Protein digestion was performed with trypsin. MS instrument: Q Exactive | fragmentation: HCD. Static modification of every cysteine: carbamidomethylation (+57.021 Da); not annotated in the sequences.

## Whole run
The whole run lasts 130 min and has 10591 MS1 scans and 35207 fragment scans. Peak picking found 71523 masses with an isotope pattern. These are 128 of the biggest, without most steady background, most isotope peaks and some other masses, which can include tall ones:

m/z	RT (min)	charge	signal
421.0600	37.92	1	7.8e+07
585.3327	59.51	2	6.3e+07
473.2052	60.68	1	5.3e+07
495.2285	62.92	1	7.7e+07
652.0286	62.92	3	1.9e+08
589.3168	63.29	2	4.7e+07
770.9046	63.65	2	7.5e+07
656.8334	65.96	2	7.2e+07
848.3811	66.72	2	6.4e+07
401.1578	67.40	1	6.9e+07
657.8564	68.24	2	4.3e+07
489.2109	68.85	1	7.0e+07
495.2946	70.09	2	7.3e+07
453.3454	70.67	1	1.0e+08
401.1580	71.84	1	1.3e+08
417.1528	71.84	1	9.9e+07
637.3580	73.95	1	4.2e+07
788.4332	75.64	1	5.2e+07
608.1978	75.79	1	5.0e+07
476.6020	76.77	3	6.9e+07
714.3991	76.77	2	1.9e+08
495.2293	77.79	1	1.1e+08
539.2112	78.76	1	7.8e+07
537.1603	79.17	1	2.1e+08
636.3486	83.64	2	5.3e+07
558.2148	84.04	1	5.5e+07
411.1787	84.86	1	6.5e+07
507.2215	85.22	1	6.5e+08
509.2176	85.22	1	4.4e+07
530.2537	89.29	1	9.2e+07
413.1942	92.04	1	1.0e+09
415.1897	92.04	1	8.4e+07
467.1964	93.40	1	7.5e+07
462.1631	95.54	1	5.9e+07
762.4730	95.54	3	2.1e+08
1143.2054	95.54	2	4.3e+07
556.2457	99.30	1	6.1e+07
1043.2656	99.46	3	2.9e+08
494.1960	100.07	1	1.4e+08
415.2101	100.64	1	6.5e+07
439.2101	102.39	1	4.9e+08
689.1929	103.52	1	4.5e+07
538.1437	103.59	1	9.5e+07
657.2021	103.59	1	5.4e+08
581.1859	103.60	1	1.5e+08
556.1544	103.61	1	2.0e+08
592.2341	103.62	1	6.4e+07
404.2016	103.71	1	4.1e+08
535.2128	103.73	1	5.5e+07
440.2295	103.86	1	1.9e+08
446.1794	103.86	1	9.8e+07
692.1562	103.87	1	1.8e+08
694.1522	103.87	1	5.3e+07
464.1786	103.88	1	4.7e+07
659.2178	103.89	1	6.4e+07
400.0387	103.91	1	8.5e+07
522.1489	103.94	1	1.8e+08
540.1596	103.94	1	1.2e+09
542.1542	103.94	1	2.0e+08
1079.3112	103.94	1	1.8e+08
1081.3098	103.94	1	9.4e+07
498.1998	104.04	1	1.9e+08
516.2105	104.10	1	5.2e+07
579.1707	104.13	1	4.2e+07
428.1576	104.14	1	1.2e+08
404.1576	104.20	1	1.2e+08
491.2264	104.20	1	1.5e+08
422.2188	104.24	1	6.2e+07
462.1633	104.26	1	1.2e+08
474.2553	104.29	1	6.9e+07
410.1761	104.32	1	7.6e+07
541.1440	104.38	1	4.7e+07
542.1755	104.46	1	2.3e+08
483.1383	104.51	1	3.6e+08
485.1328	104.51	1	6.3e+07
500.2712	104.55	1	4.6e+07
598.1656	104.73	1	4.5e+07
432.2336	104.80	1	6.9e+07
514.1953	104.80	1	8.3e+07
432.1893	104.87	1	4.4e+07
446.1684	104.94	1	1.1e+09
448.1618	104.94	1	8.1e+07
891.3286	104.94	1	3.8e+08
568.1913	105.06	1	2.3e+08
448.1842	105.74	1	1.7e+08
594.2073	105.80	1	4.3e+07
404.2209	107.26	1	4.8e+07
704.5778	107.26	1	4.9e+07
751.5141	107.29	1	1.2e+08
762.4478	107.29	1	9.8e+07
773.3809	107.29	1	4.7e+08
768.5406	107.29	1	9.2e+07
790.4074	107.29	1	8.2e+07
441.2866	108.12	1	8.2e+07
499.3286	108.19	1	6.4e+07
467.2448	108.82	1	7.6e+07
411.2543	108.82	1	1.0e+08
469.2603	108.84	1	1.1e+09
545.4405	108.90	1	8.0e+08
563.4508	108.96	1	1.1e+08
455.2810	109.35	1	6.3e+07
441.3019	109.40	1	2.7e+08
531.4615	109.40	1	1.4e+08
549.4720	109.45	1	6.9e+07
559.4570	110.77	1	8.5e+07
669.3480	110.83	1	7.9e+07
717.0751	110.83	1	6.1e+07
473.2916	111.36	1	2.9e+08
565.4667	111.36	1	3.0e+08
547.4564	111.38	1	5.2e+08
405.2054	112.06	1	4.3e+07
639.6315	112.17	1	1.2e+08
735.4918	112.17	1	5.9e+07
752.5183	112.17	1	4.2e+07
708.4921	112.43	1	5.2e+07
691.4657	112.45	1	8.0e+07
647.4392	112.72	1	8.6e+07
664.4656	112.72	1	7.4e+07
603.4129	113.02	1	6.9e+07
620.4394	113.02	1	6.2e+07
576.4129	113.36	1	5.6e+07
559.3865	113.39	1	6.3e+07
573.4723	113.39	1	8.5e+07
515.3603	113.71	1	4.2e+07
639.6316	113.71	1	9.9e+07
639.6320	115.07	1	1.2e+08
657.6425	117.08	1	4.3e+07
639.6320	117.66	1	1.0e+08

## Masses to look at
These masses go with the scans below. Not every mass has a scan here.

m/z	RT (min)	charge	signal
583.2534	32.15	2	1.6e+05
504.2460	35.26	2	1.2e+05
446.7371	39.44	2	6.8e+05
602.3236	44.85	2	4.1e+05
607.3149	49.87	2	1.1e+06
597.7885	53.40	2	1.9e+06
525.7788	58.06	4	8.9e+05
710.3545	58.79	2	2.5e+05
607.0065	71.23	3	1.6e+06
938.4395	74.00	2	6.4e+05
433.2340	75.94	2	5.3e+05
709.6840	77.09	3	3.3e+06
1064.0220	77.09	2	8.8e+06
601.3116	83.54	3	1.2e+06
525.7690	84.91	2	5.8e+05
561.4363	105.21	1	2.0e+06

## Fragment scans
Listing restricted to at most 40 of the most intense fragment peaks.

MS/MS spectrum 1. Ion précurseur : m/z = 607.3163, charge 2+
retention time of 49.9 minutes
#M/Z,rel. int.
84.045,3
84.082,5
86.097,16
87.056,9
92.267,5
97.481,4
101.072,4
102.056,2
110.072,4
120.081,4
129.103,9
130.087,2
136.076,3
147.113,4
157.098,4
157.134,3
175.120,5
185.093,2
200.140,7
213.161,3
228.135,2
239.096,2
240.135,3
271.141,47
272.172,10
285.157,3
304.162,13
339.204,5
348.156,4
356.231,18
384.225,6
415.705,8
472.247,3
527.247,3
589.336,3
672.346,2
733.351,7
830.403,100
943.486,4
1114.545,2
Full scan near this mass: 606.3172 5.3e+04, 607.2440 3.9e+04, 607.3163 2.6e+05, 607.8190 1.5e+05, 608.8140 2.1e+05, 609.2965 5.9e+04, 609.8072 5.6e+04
Candidate: VGNLPSNIDER
Posterior probability: 0.99
What each peak is: 84.05 -> Imm-E-H2O; 86.10 -> Imm-L/I; 87.06 -> Imm-N; 102.06 -> Imm-E; 129.10 -> a2; 157.10 -> b2; 175.12 -> y1; 185.09 -> internal PS; 200.14 -> internal NL-CO; 228.14 -> internal NL; 271.14 -> b3; 285.16 -> internal GNL; 304.16 -> y2; 356.23 -> a4; 384.23 -> b4; 415.71 -> y7++; 472.25 -> y8++; 527.25 -> internal PSNID; 733.35 -> y6; 830.40 -> y7; 943.49 -> y8; 1114.55 -> y10

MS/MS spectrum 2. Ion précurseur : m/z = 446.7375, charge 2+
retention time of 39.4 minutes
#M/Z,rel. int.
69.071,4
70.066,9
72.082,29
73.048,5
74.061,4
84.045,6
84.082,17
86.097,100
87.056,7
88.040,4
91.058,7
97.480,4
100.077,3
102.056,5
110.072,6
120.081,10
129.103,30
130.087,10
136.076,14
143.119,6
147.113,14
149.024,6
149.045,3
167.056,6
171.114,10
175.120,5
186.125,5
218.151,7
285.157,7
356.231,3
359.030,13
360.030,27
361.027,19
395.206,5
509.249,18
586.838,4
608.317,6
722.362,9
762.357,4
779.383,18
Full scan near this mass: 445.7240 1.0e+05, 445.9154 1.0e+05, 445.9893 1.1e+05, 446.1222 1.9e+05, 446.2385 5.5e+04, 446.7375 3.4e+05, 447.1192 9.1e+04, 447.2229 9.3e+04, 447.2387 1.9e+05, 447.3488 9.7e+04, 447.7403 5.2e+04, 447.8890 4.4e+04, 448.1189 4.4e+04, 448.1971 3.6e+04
Candidate: IGNVNYGR
Posterior probability: 0.99
What each peak is: 72.08 -> Imm-V; 86.10 -> Imm-L/I; 87.06 -> Imm-N; 136.08 -> Imm-Y; 143.12 -> a2; 171.11 -> b2; 175.12 -> y1; 285.16 -> b3; 395.21 -> y3; 509.25 -> y4; 608.32 -> y5; 722.36 -> y6; 762.36 -> y7-NH3; 779.38 -> y7

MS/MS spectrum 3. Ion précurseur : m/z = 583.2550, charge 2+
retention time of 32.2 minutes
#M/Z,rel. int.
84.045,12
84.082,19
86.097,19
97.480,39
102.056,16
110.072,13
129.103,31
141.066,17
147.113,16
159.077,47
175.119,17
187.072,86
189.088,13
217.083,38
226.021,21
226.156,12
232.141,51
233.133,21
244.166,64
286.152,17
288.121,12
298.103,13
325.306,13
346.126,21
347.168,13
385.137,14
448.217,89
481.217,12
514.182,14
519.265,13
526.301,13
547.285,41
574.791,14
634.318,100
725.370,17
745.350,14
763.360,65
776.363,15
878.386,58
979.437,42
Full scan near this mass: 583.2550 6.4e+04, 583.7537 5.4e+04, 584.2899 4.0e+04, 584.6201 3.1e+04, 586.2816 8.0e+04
Candidate: GETDESVTDGR
Posterior probability: 0.99
What each peak is: 84.05 -> Imm-E-H2O; 102.06 -> Imm-E; 159.08 -> a2; 175.12 -> y1; 187.07 -> b2; 189.09 -> internal TD-CO; 217.08 -> internal TD; 232.14 -> y2; 288.12 -> b3; 346.13 -> internal ETD; 347.17 -> y3; 385.14 -> b4-H2O; 448.22 -> y4; 481.22 -> y9-H2O++; 514.18 -> b5-H2O; 547.29 -> y5; 634.32 -> y6; 745.35 -> y7-H2O; 763.36 -> y7; 878.39 -> y8; 979.44 -> y9

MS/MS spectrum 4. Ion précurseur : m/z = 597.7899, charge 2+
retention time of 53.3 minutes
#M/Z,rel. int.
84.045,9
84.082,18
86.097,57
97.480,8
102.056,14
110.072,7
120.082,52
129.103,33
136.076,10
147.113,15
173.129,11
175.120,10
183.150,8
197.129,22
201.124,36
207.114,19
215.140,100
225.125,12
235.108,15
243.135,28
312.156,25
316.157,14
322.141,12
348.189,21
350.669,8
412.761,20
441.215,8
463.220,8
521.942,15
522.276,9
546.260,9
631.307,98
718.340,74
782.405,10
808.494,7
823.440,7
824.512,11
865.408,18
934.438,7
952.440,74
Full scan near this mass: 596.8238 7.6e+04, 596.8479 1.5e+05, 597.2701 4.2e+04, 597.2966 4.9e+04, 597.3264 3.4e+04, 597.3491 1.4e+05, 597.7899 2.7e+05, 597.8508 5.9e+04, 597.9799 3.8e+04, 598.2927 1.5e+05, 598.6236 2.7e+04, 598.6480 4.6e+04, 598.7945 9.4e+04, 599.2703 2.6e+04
Candidate: EISFSPADGSGK
Posterior probability: 0.99
What each peak is: 84.05 -> Imm-E-H2O; 84.08 -> Imm-K-NH3; 86.10 -> Imm-L/I; 102.06 -> a1; 120.08 -> Imm-F; 129.10 -> y1-H2O; 147.11 -> y1; 173.13 -> internal IS-CO; 201.12 -> internal IS; 207.11 -> internal SF-CO; 215.14 -> a2; 225.13 -> b2-H2O; 235.11 -> internal SF; 243.14 -> b2; 312.16 -> b3-H2O; 316.16 -> y7++; 322.14 -> internal SFS; 348.19 -> y4; 350.67 -> y8-H2O++; 463.22 -> y5; 546.26 -> b5-H2O; 631.31 -> y7; 718.34 -> y8; 865.41 -> y9; 934.44 -> y10-H2O; 952.44 -> y10

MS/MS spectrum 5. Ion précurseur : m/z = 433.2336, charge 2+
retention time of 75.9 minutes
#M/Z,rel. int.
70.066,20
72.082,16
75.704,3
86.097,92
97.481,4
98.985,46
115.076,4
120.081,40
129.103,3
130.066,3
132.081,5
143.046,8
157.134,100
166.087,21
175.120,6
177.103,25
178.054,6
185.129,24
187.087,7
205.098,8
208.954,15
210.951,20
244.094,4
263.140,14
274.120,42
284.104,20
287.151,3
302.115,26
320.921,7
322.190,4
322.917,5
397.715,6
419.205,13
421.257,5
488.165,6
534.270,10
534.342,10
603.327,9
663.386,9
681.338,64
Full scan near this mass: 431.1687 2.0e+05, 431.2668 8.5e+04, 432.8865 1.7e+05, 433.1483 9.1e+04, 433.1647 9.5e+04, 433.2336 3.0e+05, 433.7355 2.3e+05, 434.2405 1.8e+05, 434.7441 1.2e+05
Candidate: ALFRDPF
Posterior probability: 0.95
What each peak is: 70.07 -> Imm-P; 86.10 -> Imm-L/I; 120.08 -> Imm-F; 157.13 -> a2; 166.09 -> y1; 185.13 -> b2; 263.14 -> y2; 397.72 -> y6++; 419.21 -> internal FRD; 534.27 -> y4; 603.33 -> b5; 681.34 -> y5

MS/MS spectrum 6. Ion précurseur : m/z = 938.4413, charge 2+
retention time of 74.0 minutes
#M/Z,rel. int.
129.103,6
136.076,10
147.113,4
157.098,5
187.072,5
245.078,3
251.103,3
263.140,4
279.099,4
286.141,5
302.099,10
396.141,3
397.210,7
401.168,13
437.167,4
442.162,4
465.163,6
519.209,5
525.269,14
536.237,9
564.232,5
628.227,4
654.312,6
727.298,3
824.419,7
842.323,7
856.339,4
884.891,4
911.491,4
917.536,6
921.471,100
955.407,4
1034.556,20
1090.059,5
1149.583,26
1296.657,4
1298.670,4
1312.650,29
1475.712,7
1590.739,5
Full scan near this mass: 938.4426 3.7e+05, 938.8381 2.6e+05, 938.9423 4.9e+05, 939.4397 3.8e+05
Candidate: VGEDYYDLPGLEGASYK
Posterior probability: 0.99
What each peak is: 129.10 -> a2; 136.08 -> Imm-Y; 147.11 -> y1; 157.10 -> b2; 187.07 -> internal GE; 245.08 -> internal ED; 251.10 -> internal SY; 279.10 -> internal DY; 286.14 -> b3; 302.10 -> internal GED; 397.21 -> y3; 401.17 -> b4; 442.16 -> internal DYY; 465.16 -> internal GEDY; 525.27 -> y5; 536.24 -> a5; 564.23 -> b5; 654.31 -> y6; 727.30 -> b6; 824.42 -> y8; 842.32 -> b7; 921.47 -> y9; 955.41 -> b8; 1034.56 -> y10; 1149.58 -> y11; 1312.65 -> y12; 1475.71 -> y13; 1590.74 -> y14

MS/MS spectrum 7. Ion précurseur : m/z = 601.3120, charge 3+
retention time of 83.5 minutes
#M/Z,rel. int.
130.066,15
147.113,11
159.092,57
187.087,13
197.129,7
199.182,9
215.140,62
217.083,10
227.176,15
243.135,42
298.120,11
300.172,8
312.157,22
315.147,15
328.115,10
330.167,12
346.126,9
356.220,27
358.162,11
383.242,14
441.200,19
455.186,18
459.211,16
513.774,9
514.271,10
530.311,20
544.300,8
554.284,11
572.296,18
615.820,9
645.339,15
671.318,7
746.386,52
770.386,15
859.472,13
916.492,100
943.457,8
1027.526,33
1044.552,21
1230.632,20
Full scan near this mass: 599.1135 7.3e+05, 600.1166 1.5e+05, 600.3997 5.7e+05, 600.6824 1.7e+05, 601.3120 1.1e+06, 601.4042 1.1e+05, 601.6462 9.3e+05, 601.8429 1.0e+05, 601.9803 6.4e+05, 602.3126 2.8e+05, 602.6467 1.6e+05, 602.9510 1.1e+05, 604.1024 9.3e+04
Candidate: LEDTLWQGLTDFHVK
Posterior probability: 0.99
What each peak is: 147.11 -> y1; 159.09 -> Imm-W; 215.14 -> a2; 217.08 -> internal DT; 243.14 -> b2; 300.17 -> internal LW; 315.15 -> internal WQ; 328.12 -> internal EDT-H2O; 330.17 -> a3; 346.13 -> internal EDT; 358.16 -> b3; 383.24 -> y3; 441.20 -> b4-H2O; 459.21 -> b4; 513.77 -> y9-H2O++; 514.27 -> y9-NH3++; 530.31 -> y4; 544.30 -> a5; 554.28 -> b5-H2O; 572.30 -> b5; 615.82 -> y10++; 645.34 -> y5; 746.39 -> y6; 859.47 -> y7; 916.49 -> y8; 943.46 -> b8; 1027.53 -> y9-NH3; 1044.55 -> y9; 1230.63 -> y10

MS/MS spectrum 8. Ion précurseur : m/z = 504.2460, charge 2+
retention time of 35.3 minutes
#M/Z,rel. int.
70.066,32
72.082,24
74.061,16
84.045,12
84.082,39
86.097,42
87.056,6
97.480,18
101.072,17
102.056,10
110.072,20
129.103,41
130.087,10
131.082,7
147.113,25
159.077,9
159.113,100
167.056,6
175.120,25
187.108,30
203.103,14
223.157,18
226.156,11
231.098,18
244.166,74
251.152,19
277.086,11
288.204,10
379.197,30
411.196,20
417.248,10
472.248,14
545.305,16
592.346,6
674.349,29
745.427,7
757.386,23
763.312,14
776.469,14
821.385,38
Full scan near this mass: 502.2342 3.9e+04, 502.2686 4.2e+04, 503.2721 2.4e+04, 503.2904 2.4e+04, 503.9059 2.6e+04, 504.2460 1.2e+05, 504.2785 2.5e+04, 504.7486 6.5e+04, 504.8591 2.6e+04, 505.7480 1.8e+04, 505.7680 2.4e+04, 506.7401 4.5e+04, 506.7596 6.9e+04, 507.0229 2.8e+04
Candidate: SVM[Oxidation]EQEIR
Posterior probability: 0.99
What each peak is: 72.08 -> Imm-V; 84.05 -> Imm-E-H2O; 86.10 -> Imm-L/I; 101.07 -> Imm-Q; 102.06 -> Imm-E; 159.11 -> a2; 175.12 -> y1; 187.11 -> b2; 288.20 -> y2; 379.20 -> y6-CH4SO++; 411.20 -> y6++; 417.25 -> y3; 472.25 -> parent-CH4SO++; 545.31 -> y4; 674.35 -> y5; 757.39 -> y6-CH4SO; 821.39 -> y6

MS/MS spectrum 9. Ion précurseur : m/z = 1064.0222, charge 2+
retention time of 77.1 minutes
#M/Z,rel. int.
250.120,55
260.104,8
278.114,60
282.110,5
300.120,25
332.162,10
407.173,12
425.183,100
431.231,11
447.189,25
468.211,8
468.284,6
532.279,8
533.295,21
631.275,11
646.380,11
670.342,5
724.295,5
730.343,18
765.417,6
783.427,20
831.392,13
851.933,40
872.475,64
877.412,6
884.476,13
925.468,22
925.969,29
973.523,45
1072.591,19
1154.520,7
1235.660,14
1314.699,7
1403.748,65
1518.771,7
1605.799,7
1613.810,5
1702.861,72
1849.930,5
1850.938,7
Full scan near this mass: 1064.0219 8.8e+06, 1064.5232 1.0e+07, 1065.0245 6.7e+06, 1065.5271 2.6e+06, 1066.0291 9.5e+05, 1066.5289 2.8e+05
Candidate: NYFPSDPAYVTPEIKDSLA
Posterior probability: 0.99
What each peak is: 250.12 -> a2; 260.10 -> b2-H2O; 278.11 -> b2; 282.11 -> internal PSD-H2O; 300.12 -> internal PSD; 332.16 -> internal FPS; 407.17 -> b3-H2O; 425.18 -> b3; 431.23 -> internal PAYV; 447.19 -> internal FPSD; 468.21 -> internal PSDPA; 468.28 -> internal PEIK; 532.28 -> internal PAYVT; 533.30 -> y5; 631.28 -> internal PSDPAY; 646.38 -> y6; 670.34 -> internal PEIKDS; 724.30 -> b6; 851.93 -> y16++; 872.48 -> y8; 925.47 -> y17++; 925.97 -> y17++ isotope; 973.52 -> y9; 1072.59 -> y10; 1154.52 -> b10; 1235.66 -> y11; 1403.75 -> y13; 1518.77 -> y14; 1605.80 -> y15; 1702.86 -> y16; 1849.93 -> y17; 1850.94 -> y17 isotope

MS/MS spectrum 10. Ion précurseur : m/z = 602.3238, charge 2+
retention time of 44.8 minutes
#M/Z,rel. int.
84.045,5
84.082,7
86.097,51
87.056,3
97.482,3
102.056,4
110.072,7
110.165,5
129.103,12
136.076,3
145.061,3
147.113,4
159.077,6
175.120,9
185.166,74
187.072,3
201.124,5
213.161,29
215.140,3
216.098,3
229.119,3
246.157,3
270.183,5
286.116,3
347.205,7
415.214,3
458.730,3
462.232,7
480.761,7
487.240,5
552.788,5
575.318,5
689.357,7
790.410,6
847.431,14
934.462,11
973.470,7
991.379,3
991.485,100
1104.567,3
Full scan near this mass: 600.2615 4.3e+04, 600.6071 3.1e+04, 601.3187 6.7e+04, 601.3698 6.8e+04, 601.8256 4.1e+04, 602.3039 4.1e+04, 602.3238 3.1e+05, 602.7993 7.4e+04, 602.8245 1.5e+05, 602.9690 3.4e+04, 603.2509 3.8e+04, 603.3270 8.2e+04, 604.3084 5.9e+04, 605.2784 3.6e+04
Candidate: VIGSGTNLDTAR
Posterior probability: 0.99
What each peak is: 86.10 -> Imm-L/I; 87.06 -> Imm-N; 145.06 -> internal GS; 159.08 -> internal GT; 175.12 -> y1; 185.17 -> a2; 201.12 -> internal LD-CO; 213.16 -> b2; 216.10 -> internal TN; 229.12 -> internal LD; 246.16 -> y2; 270.18 -> b3; 347.21 -> y3; 415.21 -> y8-H2O++; 458.73 -> y9-H2O++; 462.23 -> y4; 487.24 -> y10-H2O++; 552.79 -> y11++; 575.32 -> y5; 689.36 -> y6; 790.41 -> y7; 847.43 -> y8; 934.46 -> y9; 973.47 -> y10-H2O; 991.49 -> y10; 1104.57 -> y11

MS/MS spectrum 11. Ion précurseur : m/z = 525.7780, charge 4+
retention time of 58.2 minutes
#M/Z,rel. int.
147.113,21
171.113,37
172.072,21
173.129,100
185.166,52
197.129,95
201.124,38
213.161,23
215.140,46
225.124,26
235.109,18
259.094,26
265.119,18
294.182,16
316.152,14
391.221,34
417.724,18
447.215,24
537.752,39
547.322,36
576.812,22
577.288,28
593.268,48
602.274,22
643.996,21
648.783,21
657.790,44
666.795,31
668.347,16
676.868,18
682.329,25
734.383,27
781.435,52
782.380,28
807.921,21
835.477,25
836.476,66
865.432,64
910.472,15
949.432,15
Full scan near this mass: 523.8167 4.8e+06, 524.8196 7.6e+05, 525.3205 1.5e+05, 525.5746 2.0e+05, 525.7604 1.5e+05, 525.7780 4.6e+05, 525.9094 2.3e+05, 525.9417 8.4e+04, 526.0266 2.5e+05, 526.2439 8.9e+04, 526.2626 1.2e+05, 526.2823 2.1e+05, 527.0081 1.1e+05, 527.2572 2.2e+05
Candidate: GITVDFDTVNKEPHSATLR
Posterior probability: 0.99
What each peak is: 171.11 -> b2; 316.15 -> internal TVD; 391.22 -> y7++; 547.32 -> y5; 576.81 -> y10++; 577.29 -> y15+++; 644.00 -> y17+++; 676.87 -> y12++; 734.38 -> y13++; 781.44 -> y7; 807.92 -> y14++; 865.43 -> y15++; 910.47 -> y8

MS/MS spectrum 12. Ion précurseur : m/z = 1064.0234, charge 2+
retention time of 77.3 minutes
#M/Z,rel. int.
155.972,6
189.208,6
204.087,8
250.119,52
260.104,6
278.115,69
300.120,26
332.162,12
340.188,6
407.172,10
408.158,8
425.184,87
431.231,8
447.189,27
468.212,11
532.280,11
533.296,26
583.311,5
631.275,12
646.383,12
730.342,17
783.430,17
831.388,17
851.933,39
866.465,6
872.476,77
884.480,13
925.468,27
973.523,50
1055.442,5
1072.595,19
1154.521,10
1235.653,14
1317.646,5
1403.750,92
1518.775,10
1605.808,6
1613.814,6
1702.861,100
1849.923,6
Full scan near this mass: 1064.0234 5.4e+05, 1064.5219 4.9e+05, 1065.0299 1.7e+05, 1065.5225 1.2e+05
The same precursor as scan 9 and at about the same time. Shared peaks include that scan's y11, y13, y14, y15, y16, y16++, y17 and y17++.
Candidate: NYFPSDPAYVTPEIKDSLA
Posterior probability: 0.99
What each peak is: 250.12 -> a2; 260.10 -> b2-H2O; 278.12 -> b2; 300.12 -> internal PSD; 332.16 -> internal FPS; 340.19 -> internal PEI; 407.17 -> b3-H2O; 408.16 -> b3-NH3; 425.18 -> b3; 431.23 -> internal PAYV; 447.19 -> internal FPSD; 468.21 -> internal PSDPA; 532.28 -> internal PAYVT; 533.30 -> y5; 583.31 -> internal PEIKD; 631.28 -> internal PSDPAY; 646.38 -> y6; 851.93 -> y16++; 872.48 -> y8; 925.47 -> y17++; 973.52 -> y9; 1055.44 -> b9; 1072.60 -> y10; 1154.52 -> b10; 1235.65 -> y11; 1403.75 -> y13; 1518.78 -> y14; 1605.81 -> y15; 1702.86 -> y16; 1849.92 -> y17

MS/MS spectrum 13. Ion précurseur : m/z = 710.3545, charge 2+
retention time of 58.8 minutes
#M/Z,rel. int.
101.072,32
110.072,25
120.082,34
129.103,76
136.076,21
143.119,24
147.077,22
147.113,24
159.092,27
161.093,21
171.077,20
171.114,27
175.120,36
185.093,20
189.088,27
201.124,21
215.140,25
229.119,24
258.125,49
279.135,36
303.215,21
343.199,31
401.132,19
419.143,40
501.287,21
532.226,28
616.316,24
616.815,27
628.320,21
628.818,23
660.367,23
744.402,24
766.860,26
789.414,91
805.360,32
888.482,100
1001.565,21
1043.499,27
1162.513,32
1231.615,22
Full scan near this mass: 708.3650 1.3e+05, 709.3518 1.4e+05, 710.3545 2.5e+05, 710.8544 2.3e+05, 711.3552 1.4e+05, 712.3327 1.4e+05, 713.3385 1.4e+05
Candidate: STDDLVEEVEKR
Posterior probability: 0.99
What each peak is: 161.09 -> a2; 171.08 -> b2-H2O; 175.12 -> y1; 189.09 -> b2; 201.12 -> internal DL-CO; 229.12 -> internal DL; 303.22 -> y2; 401.13 -> b4-H2O; 419.14 -> b4; 501.29 -> y8++; 532.23 -> b5; 616.32 -> y10++; 616.82 -> y10++ isotope; 660.37 -> y5; 789.41 -> y6; 888.48 -> y7; 1001.57 -> y8; 1231.62 -> y10

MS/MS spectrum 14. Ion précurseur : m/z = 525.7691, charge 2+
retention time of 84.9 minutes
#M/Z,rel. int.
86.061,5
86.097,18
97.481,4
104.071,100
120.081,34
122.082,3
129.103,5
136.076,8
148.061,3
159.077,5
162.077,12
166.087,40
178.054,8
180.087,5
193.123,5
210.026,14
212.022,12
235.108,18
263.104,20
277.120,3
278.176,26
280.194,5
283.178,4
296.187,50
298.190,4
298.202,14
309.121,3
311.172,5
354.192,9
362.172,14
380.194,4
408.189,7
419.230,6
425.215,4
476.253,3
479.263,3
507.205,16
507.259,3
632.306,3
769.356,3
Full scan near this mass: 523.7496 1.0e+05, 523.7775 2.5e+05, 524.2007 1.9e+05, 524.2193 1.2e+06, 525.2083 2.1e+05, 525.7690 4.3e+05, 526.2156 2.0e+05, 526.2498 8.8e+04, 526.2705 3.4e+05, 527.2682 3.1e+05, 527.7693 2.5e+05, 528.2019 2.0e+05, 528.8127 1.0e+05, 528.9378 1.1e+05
Candidate: DFVVNGPGVF
Posterior probability: 0.99
What each peak is: 120.08 -> Imm-F; 166.09 -> y1; 235.11 -> a2; 263.10 -> b2; 311.17 -> internal GPGV; 362.17 -> b3; 419.23 -> y4; 476.25 -> y5; 632.31 -> b6; 769.36 -> b8-NH3

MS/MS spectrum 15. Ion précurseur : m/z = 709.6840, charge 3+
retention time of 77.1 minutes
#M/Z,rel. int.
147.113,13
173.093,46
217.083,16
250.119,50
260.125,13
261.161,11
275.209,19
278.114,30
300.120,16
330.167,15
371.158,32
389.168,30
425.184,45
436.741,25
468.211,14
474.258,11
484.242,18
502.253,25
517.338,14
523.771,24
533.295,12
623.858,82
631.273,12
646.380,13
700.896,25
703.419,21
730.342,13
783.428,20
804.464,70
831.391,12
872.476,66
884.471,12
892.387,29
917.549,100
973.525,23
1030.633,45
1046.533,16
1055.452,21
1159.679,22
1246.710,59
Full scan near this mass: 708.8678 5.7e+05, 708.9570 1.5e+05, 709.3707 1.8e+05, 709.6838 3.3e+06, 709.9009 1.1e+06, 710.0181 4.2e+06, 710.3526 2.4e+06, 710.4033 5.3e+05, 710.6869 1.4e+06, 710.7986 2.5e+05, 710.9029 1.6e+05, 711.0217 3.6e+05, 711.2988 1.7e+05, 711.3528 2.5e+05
Same neutral mass as scan 9, at another charge and at about the same time. Recurring here: scan 9's b2, b3, y5, y6, y8 and y9.
Candidate: NYFPSDPAYVTPEIKDSLA
Posterior probability: 0.90
What each peak is: 250.12 -> a2; 278.11 -> b2; 300.12 -> internal PSD; 371.16 -> internal SDPA; 425.18 -> b3; 436.74 -> y8++; 468.21 -> internal PSDPA; 533.30 -> y5; 631.27 -> internal PSDPAY; 646.38 -> y6; 872.48 -> y8; 892.39 -> b8; 973.53 -> y9; 1055.45 -> b9

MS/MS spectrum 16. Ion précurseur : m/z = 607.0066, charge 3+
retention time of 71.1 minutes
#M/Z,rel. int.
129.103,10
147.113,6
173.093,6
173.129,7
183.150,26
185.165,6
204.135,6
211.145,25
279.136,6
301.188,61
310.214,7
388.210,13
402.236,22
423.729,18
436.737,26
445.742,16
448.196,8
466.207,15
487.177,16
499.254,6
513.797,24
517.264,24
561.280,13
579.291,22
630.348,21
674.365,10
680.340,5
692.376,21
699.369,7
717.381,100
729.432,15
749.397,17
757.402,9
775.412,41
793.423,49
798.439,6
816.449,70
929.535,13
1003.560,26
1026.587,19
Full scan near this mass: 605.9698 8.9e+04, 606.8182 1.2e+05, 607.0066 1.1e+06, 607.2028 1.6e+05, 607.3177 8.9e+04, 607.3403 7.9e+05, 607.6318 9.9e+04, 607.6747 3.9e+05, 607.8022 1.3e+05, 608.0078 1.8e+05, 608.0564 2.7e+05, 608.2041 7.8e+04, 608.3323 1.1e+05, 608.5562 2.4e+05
Candidate: EAGHAILTPLVSLDTPGK
Posterior probability: 0.99
What each peak is: 129.10 -> y1-H2O; 147.11 -> y1; 173.09 -> a2; 183.15 -> internal PL-CO; 204.14 -> y2; 211.15 -> internal PL; 301.19 -> y3; 310.21 -> internal PLV; 388.21 -> b8-H2O++; 402.24 -> y4; 436.74 -> b9-H2O++; 445.74 -> b9++; 448.20 -> b5-H2O; 466.21 -> b5; 499.25 -> y5-H2O; 513.80 -> y10++; 517.26 -> y5; 561.28 -> b6-H2O; 579.29 -> b6; 630.35 -> y6; 674.37 -> b7-H2O; 692.38 -> b7; 699.37 -> y7-H2O; 717.38 -> y7; 775.41 -> b8-H2O; 793.42 -> b8; 798.44 -> y8-H2O; 816.45 -> y8; 929.54 -> y9; 1003.56 -> b10; 1026.59 -> y10

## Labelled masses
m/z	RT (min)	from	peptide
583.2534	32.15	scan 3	GETDESVTDGR
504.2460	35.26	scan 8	SVM[Oxidation]EQEIR
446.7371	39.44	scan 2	IGNVNYGR
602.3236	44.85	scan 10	VIGSGTNLDTAR
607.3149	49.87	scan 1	VGNLPSNIDER
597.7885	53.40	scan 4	EISFSPADGSGK
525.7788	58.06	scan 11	GITVDFDTVNKEPHSATLR
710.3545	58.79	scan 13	STDDLVEEVEKR
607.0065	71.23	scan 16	EAGHAILTPLVSLDTPGK
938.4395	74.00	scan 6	VGEDYYDLPGLEGASYK
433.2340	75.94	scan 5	ALFRDPF
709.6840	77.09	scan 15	NYFPSDPAYVTPEIKDSLA
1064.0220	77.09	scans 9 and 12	NYFPSDPAYVTPEIKDSLA
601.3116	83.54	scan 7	LEDTLWQGLTDFHVK
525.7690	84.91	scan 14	DFVVNGPGVF
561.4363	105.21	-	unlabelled